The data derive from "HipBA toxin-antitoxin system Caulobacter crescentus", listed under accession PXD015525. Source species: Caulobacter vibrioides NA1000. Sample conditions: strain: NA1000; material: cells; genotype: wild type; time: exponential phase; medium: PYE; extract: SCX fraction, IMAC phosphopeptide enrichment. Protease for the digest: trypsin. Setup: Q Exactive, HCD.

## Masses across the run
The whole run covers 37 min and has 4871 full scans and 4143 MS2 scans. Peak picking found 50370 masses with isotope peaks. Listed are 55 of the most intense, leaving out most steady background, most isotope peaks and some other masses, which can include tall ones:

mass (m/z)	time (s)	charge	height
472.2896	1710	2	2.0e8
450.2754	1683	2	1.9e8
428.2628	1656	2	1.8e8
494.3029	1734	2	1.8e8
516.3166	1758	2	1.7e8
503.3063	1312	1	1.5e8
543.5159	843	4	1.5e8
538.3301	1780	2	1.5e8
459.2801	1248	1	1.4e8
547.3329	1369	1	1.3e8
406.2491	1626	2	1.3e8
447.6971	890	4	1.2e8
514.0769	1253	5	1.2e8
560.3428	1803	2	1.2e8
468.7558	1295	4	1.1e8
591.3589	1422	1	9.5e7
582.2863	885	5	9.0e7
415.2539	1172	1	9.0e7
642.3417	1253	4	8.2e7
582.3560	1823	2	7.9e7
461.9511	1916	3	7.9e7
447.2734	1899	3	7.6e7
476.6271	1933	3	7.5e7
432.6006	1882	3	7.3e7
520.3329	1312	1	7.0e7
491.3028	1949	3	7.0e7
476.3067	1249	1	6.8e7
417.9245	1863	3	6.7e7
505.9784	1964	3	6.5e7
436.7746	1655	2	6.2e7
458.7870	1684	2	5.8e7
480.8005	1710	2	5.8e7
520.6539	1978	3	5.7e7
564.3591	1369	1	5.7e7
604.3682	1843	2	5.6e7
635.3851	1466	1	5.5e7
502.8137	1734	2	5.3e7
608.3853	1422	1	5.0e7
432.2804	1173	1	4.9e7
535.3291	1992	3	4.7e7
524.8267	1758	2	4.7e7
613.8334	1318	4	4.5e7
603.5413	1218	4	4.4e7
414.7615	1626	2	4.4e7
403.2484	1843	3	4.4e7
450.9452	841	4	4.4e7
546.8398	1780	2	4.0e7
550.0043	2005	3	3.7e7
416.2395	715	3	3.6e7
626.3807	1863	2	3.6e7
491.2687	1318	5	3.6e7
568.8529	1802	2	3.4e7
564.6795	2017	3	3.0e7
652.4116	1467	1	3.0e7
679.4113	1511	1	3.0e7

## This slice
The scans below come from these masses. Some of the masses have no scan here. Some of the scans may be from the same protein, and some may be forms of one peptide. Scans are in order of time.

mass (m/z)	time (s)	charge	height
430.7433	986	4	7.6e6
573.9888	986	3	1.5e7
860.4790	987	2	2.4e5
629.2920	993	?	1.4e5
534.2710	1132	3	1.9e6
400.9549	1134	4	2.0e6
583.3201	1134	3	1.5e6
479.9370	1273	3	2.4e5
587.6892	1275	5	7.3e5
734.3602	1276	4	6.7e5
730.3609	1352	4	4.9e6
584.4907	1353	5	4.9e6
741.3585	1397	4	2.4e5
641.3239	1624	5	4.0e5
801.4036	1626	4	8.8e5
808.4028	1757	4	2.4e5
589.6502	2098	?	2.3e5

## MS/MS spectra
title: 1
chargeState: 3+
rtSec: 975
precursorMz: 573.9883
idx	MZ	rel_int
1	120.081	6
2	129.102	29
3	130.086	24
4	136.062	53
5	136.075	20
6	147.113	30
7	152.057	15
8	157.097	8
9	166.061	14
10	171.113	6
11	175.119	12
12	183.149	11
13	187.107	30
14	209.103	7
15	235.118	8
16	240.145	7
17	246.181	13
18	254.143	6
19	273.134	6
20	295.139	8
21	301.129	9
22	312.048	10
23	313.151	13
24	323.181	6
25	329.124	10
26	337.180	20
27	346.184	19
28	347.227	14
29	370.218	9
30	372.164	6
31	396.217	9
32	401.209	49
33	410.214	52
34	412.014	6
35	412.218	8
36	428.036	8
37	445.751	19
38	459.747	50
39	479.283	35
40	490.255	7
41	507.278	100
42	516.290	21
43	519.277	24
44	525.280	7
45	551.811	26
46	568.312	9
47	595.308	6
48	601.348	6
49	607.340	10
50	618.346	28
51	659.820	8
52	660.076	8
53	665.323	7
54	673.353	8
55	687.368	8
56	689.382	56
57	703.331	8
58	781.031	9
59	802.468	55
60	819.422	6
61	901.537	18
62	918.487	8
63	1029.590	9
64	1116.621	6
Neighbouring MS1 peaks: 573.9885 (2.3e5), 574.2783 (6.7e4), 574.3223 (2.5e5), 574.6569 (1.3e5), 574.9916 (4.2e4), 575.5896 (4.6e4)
ID: RVNHPSQVLAVGDTVK, probability 0.99
Protein: 30S ribosomal protein S1 (CCNA_03702, A0A0H3CCW5)
Marked peaks:
- 147.113: y1
- 246.181: y2
- 347.227: y3
- 519.277: y5
- 618.346: y6
- 689.382: y7
- 802.468: y8
- 901.537: y9
- 1029.590: y10
- 1116.621: y11
- 607.340: y12++
- 370.218: b3
- 507.278: b4
- 254.143: b4++
- 346.184: b6++
- 819.422: b7
- 410.214: b7++
- 918.487: b8
- 459.747: b8++
- 516.290: b9++
- 551.811: b10++
- 601.348: b11++
- 687.368: b13++
- 129.102: y1-H2O
- 130.086: y1-NH3
- 120.081: b2-NH3++
- 490.255: b4-NH3
- 673.353: b6-H2O
- 337.180: b6-H2O++
- 401.209: b7-H2O++
- 479.283: a4
- 568.312: p-NH3+++
- 157.097: internal VG
- 171.113: internal AV
- 235.118: internal HP
- 295.139: internal PSQ-H2O
- 313.151: internal PSQ
- 412.218: internal PSQV

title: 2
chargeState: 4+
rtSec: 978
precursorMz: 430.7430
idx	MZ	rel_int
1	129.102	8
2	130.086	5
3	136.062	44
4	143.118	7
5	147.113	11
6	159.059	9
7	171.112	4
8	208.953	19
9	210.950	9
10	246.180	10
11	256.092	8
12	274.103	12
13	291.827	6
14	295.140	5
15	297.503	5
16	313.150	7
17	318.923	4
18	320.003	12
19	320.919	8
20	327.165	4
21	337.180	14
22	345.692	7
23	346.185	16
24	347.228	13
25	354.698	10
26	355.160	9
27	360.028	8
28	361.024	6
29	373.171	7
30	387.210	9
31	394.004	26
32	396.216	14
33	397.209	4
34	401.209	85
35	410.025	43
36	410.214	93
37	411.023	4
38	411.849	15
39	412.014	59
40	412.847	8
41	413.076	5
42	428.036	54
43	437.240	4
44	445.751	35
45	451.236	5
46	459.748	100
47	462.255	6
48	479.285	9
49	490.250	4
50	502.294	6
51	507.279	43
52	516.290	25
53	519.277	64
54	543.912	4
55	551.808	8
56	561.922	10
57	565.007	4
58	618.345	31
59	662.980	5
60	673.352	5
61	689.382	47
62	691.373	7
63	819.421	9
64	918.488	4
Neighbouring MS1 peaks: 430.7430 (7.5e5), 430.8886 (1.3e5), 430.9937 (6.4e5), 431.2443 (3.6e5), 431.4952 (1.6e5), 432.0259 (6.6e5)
Same neutral mass as scan 1, in a different charge state and at about the same time. Shared peaks include that scan's b9++, b10++, y1, y2, y3, y5, y6 and y7.
ID: RVNHPSQVLAVGDTVK, probability 0.99
Protein: 30S ribosomal protein S1 (CCNA_03702, A0A0H3CCW5)
Marked peaks:
- 147.113: y1
- 246.180: y2
- 347.228: y3
- 462.255: y4
- 519.277: y5
- 618.345: y6
- 689.382: y7
- 507.279: b4
- 346.185: b6++
- 819.421: b7
- 410.214: b7++
- 918.488: b8
- 459.748: b8++
- 516.290: b9++
- 551.808: b10++
- 129.102: y1-H2O
- 130.086: y1-NH3
- 490.250: b4-NH3
- 673.352: b6-H2O
- 337.180: b6-H2O++
- 401.209: b7-H2O++
- 451.236: b8-NH3++
- 479.285: a4
- 143.118: internal AV-CO
- 171.112: internal AV
- 256.092: internal GDT-H2O
- 274.103: internal GDT
- 295.140: internal PSQ-H2O
- 313.150: internal PSQ
- 373.171: internal VGDT

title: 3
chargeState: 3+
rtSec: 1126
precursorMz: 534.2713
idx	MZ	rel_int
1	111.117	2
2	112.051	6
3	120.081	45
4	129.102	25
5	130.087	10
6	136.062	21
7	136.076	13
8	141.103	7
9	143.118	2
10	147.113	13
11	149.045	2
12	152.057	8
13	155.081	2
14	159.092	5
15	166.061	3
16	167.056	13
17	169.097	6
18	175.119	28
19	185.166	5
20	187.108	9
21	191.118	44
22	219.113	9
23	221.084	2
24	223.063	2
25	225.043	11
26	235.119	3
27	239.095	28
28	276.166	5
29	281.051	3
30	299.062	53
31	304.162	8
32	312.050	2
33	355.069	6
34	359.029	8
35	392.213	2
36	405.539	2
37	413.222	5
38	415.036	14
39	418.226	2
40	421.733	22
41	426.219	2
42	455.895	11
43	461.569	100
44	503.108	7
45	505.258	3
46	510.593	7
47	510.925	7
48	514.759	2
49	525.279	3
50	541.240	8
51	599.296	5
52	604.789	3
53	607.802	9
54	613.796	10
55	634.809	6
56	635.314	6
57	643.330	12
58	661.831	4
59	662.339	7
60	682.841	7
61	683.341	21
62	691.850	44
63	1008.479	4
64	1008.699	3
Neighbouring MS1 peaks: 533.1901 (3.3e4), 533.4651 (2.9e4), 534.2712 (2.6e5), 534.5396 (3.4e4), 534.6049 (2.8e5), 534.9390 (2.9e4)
ID: AFPAWADRPREER, probability 0.99
Protein: N-succinylglutamate 5-semialdehyde dehydrogenase 2 (astD2, Q9A7W2)
Marked peaks:
- 175.119: y1
- 304.162: y2
- 421.733: y6++
- 514.759: y8++
- 607.802: y9++
- 643.330: y10++
- 691.850: y11++
- 461.569: y11+++
- 510.593: y12+++
- 219.113: b2
- 413.222: y6-NH3++
- 599.296: y9-NH3++
- 634.809: y10-NH3++
- 682.841: y11-H2O++
- 683.341: y11-NH3++
- 191.118: a2
- 541.240: internal PAWAD
- 120.081: imm(F)
- 159.092: imm(W)
- 510.925: y12+++ iso1
- 635.314: y10-NH3++ iso1

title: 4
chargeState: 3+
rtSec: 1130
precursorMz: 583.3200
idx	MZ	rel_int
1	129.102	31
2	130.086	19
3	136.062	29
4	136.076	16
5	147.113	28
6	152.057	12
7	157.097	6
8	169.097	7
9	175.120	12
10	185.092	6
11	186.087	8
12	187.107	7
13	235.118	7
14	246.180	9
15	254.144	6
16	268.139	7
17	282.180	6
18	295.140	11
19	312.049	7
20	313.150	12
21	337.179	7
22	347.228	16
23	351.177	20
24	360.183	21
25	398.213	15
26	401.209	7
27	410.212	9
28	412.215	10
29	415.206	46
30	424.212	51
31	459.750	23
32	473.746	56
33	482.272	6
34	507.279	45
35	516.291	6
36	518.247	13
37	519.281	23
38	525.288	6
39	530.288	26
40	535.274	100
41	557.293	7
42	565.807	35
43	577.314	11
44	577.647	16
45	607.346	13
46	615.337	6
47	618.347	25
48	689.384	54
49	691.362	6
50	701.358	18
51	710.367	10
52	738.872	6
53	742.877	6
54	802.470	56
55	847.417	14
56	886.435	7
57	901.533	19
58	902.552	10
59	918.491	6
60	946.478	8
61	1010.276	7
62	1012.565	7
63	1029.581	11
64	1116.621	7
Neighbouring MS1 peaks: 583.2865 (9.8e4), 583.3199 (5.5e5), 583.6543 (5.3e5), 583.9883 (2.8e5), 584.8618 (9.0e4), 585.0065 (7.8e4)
Relative to scan 1, the neutral mass is about 28.00 Da heavier. The peaks in common include scan 1's y5, y6, y7, y8, y9, y10, y11 and y12++. Shifted by that mass, divided by the ion's charge: scan 1's b3 to 398.213, b4 to 535.274, b4++ to 268.139, b6++ to 360.183, b7 to 847.417.
ID: (fo)-RVNHPSQVLAVGDTVK, probability 0.70
Protein: 30S ribosomal protein S1 (CCNA_03702, A0A0H3CCW5), if the peptide is right
Marked peaks:
- 147.113: y1
- 246.180: y2
- 347.228: y3
- 519.281: y5
- 618.347: y6
- 689.384: y7
- 802.470: y8
- 901.533: y9
- 1029.581: y10
- 1116.621: y11
- 607.346: y12++
- 398.213: b3
- 535.274: b4
- 268.139: b4++
- 360.183: b6++
- 847.417: b7
- 424.212: b7++
- 946.478: b8
- 473.746: b8++
- 530.288: b9++
- 565.807: b10++
- 615.337: b11++
- 701.358: b13++
- 129.102: y1-H2O
- 130.086: y1-NH3
- 1012.565: y10-NH3
- 518.247: b4-NH3
- 351.177: b6-H2O++
- 415.206: b7-H2O++
- 557.293: b10-NH3++
- 742.877: b14-H2O++
- 507.279: a4
- 918.491: a8
- 577.314: p-H2O+++
- 577.647: p-NH3+++
- 157.097: internal VG
- 185.092: internal PS
- 235.118: internal HP
- 295.140: internal PSQ-H2O
- 313.150: internal PSQ
- 412.215: internal PSQV

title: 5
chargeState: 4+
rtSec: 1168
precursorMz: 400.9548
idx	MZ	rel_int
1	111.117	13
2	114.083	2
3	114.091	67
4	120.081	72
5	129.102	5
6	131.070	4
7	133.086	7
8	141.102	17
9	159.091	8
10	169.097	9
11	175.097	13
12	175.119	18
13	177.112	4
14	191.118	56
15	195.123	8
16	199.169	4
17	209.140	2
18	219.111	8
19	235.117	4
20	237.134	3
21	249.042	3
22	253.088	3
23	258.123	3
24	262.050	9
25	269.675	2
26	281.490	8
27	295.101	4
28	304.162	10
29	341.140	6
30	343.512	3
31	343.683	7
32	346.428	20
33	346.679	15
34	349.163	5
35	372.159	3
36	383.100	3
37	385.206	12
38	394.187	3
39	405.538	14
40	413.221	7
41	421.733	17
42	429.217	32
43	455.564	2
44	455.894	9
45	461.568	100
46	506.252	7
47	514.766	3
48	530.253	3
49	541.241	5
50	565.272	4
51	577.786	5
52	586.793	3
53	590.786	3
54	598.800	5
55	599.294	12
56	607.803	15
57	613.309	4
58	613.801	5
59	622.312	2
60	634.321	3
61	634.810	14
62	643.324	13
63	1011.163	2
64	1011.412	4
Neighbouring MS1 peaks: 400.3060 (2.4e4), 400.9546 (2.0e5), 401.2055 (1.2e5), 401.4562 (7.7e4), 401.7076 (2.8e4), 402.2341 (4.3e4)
The same neutral mass as scan 3, at another charge. Recurring here: that scan's b2, y1, y2, y6++, y8++, y9++, y10++ and y11+++.
ID: AFPAWADRPREER, probability 0.99
Protein: N-succinylglutamate 5-semialdehyde dehydrogenase 2 (astD2, Q9A7W2)
Marked peaks:
- 175.119: y1
- 304.162: y2
- 343.683: y5++
- 421.733: y6++
- 281.490: y6+++
- 514.766: y8++
- 343.512: y8+++
- 607.803: y9++
- 405.538: y9+++
- 643.324: y10++
- 429.217: y10+++
- 461.568: y11+++
- 346.428: y11++++
- 219.111: b2
- 413.221: y6-NH3++
- 506.252: y8-NH3++
- 598.800: y9-H2O++
- 599.294: y9-NH3++
- 634.321: y10-H2O++
- 634.810: y10-NH3++
- 191.118: a2
- 141.102: internal PA-CO
- 169.097: internal PA
- 258.123: internal AW
- 541.241: internal PAWAD
- 120.081: imm(F)
- 159.091: imm(W)
- 346.679: y11++++ iso1

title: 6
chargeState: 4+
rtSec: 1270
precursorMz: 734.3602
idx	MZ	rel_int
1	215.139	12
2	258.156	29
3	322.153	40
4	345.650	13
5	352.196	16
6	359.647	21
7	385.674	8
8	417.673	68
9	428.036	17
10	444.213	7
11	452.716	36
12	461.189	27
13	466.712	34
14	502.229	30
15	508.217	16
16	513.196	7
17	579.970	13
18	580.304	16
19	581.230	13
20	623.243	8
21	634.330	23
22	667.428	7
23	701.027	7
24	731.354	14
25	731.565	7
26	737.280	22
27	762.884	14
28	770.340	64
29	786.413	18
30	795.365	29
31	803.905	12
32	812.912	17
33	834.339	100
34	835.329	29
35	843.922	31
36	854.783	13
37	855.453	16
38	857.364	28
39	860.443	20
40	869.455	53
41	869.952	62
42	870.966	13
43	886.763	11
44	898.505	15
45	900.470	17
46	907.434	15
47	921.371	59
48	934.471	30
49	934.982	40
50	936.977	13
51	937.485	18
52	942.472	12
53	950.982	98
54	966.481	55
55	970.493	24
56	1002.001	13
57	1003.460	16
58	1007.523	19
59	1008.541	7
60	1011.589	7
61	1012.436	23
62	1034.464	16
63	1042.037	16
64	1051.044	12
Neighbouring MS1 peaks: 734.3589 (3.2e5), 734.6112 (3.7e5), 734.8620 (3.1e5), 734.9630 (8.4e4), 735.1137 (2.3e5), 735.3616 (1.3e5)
ID: TLHDVNDHAPARPLSLYISPNDADM(ox)R, probability 0.99
Protein: MA superfamily peptidase (CCNA_01122, A0A0H3C6I6)
Marked peaks:
- 322.153: y2
- 508.217: y4
- 623.243: y5
- 737.280: y6
- 834.339: y7
- 417.673: y7++
- 921.371: y8
- 461.189: y8++
- 1034.464: y9
- 966.481: y17++
- 1002.001: y18++
- 907.434: y24+++
- 215.139: b2
- 352.196: b3
- 795.365: b7
- 466.712: b8++
- 1003.460: b9
- 502.229: b9++
- 812.912: b15++
- 869.455: b16++
- 579.970: b16+++
- 950.982: b17++
- 634.330: b17+++
- 1007.523: b18++
- 1051.044: b19++
- 701.027: b19+++
- 258.156: y2-CH4SO
- 770.340: y7-CH4SO
- 385.674: y7-CH4SO++
- 803.905: b15-H2O++
- 860.443: b16-H2O++
- 942.472: b17-NH3++
- 1042.037: b19-H2O++
- 513.196: internal PNDAD
- 580.304: b16+++ iso1
- 869.952: b16++ iso1

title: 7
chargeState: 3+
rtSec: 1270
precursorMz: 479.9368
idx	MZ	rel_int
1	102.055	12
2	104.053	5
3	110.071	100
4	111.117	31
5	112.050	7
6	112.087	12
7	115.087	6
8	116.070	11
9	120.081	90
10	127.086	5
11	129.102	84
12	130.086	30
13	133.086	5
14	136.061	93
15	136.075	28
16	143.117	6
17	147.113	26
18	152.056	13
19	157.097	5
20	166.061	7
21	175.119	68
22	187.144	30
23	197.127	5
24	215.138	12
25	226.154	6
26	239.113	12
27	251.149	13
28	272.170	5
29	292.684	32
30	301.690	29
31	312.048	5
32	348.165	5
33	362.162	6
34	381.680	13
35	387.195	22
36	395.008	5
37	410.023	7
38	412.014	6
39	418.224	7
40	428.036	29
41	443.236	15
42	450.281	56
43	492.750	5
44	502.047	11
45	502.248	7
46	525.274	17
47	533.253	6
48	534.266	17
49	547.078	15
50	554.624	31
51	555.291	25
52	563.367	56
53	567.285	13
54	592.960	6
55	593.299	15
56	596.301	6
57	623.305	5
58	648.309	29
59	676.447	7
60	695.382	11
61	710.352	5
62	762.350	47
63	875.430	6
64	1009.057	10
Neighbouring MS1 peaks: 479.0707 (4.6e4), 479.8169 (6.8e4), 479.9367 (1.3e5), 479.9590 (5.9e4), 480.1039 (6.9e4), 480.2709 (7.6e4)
ID: RTEFNNLIFKR, probability 0.99
Protein: Uncharacterized protein (CCNA_00111, A0A0H3C3T1)
Marked peaks:
- 175.119: y1
- 450.281: y3
- 563.367: y4
- 676.447: y5
- 387.195: b3
- 534.266: b4
- 648.309: b5
- 762.350: b6
- 381.680: b6++
- 875.430: b7
- 102.055: imm(E)
- 112.087: imm(R-NH3)
- 120.081: imm(F)

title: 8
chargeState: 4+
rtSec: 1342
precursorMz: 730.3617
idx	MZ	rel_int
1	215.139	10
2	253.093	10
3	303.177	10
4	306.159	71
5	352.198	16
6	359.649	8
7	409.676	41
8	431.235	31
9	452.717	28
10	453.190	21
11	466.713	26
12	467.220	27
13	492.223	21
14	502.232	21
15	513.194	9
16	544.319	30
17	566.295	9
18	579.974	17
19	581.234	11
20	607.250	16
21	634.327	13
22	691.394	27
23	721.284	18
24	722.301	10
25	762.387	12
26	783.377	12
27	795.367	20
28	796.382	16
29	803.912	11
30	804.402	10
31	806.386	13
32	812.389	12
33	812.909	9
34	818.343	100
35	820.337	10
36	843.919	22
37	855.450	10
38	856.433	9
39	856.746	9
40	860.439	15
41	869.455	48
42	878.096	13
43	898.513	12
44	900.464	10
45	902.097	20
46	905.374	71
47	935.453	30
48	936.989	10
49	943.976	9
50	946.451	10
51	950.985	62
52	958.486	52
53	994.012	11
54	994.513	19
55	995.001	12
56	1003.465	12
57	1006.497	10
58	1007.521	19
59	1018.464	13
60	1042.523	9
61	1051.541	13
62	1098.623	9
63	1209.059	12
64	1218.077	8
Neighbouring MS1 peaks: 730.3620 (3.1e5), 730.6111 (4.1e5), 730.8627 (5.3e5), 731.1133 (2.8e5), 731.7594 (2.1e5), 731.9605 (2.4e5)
Against scan 6, this peptide measures about 15.99 Da lighter. The peaks in common include scan 6's b9, b9++, b15++, b16++, b16+++, b17++, b17+++ and b18++. Shifted by that mass: scan 6's y2 to 306.159, y4 to 492.223, y5 to 607.250, y6 to 721.284, y7 to 818.343.
ID: TLHDVNDHAPARPLSLYISPNDADMR, probability 0.99
Protein: MA superfamily peptidase (CCNA_01122, A0A0H3C6I6)
Marked peaks:
- 306.159: y2
- 492.223: y4
- 607.250: y5
- 721.284: y6
- 818.343: y7
- 409.676: y7++
- 905.374: y8
- 453.190: y8++
- 1018.464: y9
- 796.382: y14++
- 958.486: y17++
- 994.012: y18++
- 902.097: y24+++
- 215.139: b2
- 352.198: b3
- 467.220: b4
- 566.295: b5
- 795.367: b7
- 466.713: b8++
- 1003.465: b9
- 502.232: b9++
- 812.909: b15++
- 869.455: b16++
- 579.974: b16+++
- 950.985: b17++
- 634.327: b17+++
- 1007.521: b18++
- 1218.077: y22-NH3++
- 803.912: b15-H2O++
- 804.402: b15-NH3++
- 860.439: b16-H2O++
- 1042.523: b19-NH3++
- 253.093: internal HD
- 513.194: internal PNDAD
- 994.513: y18++ iso1

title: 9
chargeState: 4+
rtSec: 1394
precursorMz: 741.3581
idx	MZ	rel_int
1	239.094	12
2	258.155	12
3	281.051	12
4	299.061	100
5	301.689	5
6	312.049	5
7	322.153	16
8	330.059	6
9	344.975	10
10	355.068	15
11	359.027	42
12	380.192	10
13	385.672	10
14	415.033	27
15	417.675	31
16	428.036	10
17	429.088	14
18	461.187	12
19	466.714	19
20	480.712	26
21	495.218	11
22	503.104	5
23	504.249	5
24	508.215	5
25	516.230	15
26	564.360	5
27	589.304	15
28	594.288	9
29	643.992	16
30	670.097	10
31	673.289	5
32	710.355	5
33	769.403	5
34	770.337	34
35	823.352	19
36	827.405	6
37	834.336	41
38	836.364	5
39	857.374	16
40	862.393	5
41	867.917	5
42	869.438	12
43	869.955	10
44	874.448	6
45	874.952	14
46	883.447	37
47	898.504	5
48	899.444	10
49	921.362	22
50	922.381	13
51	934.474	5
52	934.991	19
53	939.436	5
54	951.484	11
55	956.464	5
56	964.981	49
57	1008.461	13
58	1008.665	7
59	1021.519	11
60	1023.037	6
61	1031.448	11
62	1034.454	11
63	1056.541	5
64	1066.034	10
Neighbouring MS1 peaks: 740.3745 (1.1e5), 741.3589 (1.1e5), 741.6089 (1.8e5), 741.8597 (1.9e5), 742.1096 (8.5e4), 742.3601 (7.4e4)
ID: (fo)-TLHDVNDHAPARPLSLYISPNDADM(ox)R, probability 0.30
Protein: MA superfamily peptidase (CCNA_01122, A0A0H3C6I6), if the peptide is right
Marked peaks:
- 322.153: y2
- 508.215: y4
- 834.336: y7
- 417.675: y7++
- 921.362: y8
- 461.187: y8++
- 1034.454: y9
- 380.192: b3
- 495.218: b4
- 594.288: b5
- 823.352: b7
- 480.712: b8++
- 1031.448: b9
- 516.230: b9++
- 883.447: b16++
- 589.304: b16+++
- 964.981: b17++
- 1021.519: b18++
- 710.355: b19+++
- 258.155: y2-CH4SO
- 673.289: y6-CH4SO
- 770.337: y7-CH4SO
- 385.672: y7-CH4SO++
- 857.374: y8-CH4SO
- 874.448: b16-H2O++
- 874.952: b16-NH3++
- 956.464: b17-NH3++
- 1056.541: b19-NH3++

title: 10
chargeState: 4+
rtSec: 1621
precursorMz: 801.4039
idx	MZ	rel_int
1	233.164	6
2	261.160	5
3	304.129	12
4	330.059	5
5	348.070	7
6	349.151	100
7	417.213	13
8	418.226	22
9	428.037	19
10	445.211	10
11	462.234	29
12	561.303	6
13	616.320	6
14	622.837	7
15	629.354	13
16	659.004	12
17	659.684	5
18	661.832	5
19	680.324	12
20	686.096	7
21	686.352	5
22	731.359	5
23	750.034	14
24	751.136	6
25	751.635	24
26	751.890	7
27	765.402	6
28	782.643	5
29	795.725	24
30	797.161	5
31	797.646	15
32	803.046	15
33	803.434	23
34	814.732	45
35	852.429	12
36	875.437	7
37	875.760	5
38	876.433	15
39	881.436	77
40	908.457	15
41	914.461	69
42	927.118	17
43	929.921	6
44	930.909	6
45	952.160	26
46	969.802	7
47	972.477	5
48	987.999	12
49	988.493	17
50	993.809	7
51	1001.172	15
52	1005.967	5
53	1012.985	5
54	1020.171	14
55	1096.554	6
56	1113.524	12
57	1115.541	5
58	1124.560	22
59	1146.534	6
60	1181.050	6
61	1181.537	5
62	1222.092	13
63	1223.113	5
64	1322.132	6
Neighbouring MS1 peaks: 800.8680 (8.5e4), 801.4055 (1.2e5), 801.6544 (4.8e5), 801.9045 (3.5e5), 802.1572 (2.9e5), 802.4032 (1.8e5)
ID: SNFIVSIGHGTDEGLFPRNPRLDFDEAAK, probability 0.90
Protein: Putative NADH dehydrogenase/NAD(P)H nitroreductase CCNA_00059 (CCNA_00059, B8GXF0)
Marked peaks:
- 418.226: y4
- 680.324: y6
- 987.999: y17++
- 659.004: y17+++
- 1124.560: y20++
- 750.034: y20+++
- 795.725: y21+++
- 814.732: y22+++
- 852.429: y23+++
- 881.436: y24+++
- 914.461: y25+++
- 952.160: y26+++
- 1001.172: y27+++
- 751.136: y27++++
- 349.151: b3
- 462.234: b4
- 561.303: b5
- 803.434: b22+++
- 1115.541: y20-H2O++
- 445.211: b4-NH3
- 1096.554: b11-NH3
- 1012.985: b19-NH3++
- 233.164: internal FI-CO
- 261.160: internal FI
- 988.493: y17++ iso1

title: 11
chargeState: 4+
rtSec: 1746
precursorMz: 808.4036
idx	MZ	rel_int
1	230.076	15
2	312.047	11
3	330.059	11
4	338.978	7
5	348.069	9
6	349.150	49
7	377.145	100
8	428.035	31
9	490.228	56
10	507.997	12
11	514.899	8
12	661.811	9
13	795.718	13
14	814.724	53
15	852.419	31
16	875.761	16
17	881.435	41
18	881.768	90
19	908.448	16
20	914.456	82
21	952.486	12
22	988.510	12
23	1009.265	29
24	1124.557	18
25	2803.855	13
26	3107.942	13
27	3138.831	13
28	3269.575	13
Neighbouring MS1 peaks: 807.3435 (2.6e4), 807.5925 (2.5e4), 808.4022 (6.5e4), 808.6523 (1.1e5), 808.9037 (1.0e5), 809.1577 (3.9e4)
ID: (fo)-SNFIVSIGHGTDEGLFPRNPRLDFDEAAK, probability 0.35
Protein: Putative NADH dehydrogenase/NAD(P)H nitroreductase CCNA_00059 (CCNA_00059, B8GXF0), if the peptide is right
Marked peaks:
- 908.448: y8
- 1124.557: y20++
- 795.718: y21+++
- 814.724: y22+++
- 852.419: y23+++
- 881.435: y24+++
- 914.456: y25+++
- 230.076: b2
- 377.145: b3
- 490.228: b4
- 349.150: a3
- 881.768: y24+++ iso1

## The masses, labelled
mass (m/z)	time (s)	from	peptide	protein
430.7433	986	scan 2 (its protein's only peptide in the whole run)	RVNHPSQVLAVGDTVK	30S ribosomal protein S1 (A0A0H3CCW5) (rests on one peptide)
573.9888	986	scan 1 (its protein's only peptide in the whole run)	RVNHPSQVLAVGDTVK	30S ribosomal protein S1 (A0A0H3CCW5) (rests on one peptide)
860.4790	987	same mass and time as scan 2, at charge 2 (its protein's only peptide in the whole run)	RVNHPSQVLAVGDTVK	30S ribosomal protein S1 (A0A0H3CCW5) (rests on one peptide)
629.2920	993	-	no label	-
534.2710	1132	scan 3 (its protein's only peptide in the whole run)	AFPAWADRPREER	astD2 (rests on one peptide)
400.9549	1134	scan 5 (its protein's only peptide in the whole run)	AFPAWADRPREER	astD2 (rests on one peptide)
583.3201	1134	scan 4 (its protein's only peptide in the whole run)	(fo)-RVNHPSQVLAVGDTVK (uncertain)	30S ribosomal protein S1 (A0A0H3CCW5), if the peptide is right (rests on one peptide)
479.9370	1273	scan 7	RTEFNNLIFKR	Uncharacterized protein (A0A0H3C3T1)
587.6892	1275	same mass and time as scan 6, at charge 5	TLHDVNDHAPARPLSLYISPNDADM(ox)R	MA superfamily peptidase (A0A0H3C6I6)
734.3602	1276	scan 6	TLHDVNDHAPARPLSLYISPNDADM(ox)R	MA superfamily peptidase (A0A0H3C6I6)
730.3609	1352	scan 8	TLHDVNDHAPARPLSLYISPNDADMR	MA superfamily peptidase (A0A0H3C6I6)
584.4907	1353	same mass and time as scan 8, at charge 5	TLHDVNDHAPARPLSLYISPNDADMR	MA superfamily peptidase (A0A0H3C6I6)
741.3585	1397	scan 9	(fo)-TLHDVNDHAPARPLSLYISPNDADM(ox)R (only a guess)	MA superfamily peptidase (A0A0H3C6I6), if the peptide is right
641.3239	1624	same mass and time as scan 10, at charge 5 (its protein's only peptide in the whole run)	SNFIVSIGHGTDEGLFPRNPRLDFDEAAK	CCNA_00059 (rests on one peptide)
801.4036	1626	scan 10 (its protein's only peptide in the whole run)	SNFIVSIGHGTDEGLFPRNPRLDFDEAAK	CCNA_00059 (rests on one peptide)
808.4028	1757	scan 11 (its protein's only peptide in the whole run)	(fo)-SNFIVSIGHGTDEGLFPRNPRLDFDEAAK (only a guess)	CCNA_00059, if the peptide is right (rests on one peptide)
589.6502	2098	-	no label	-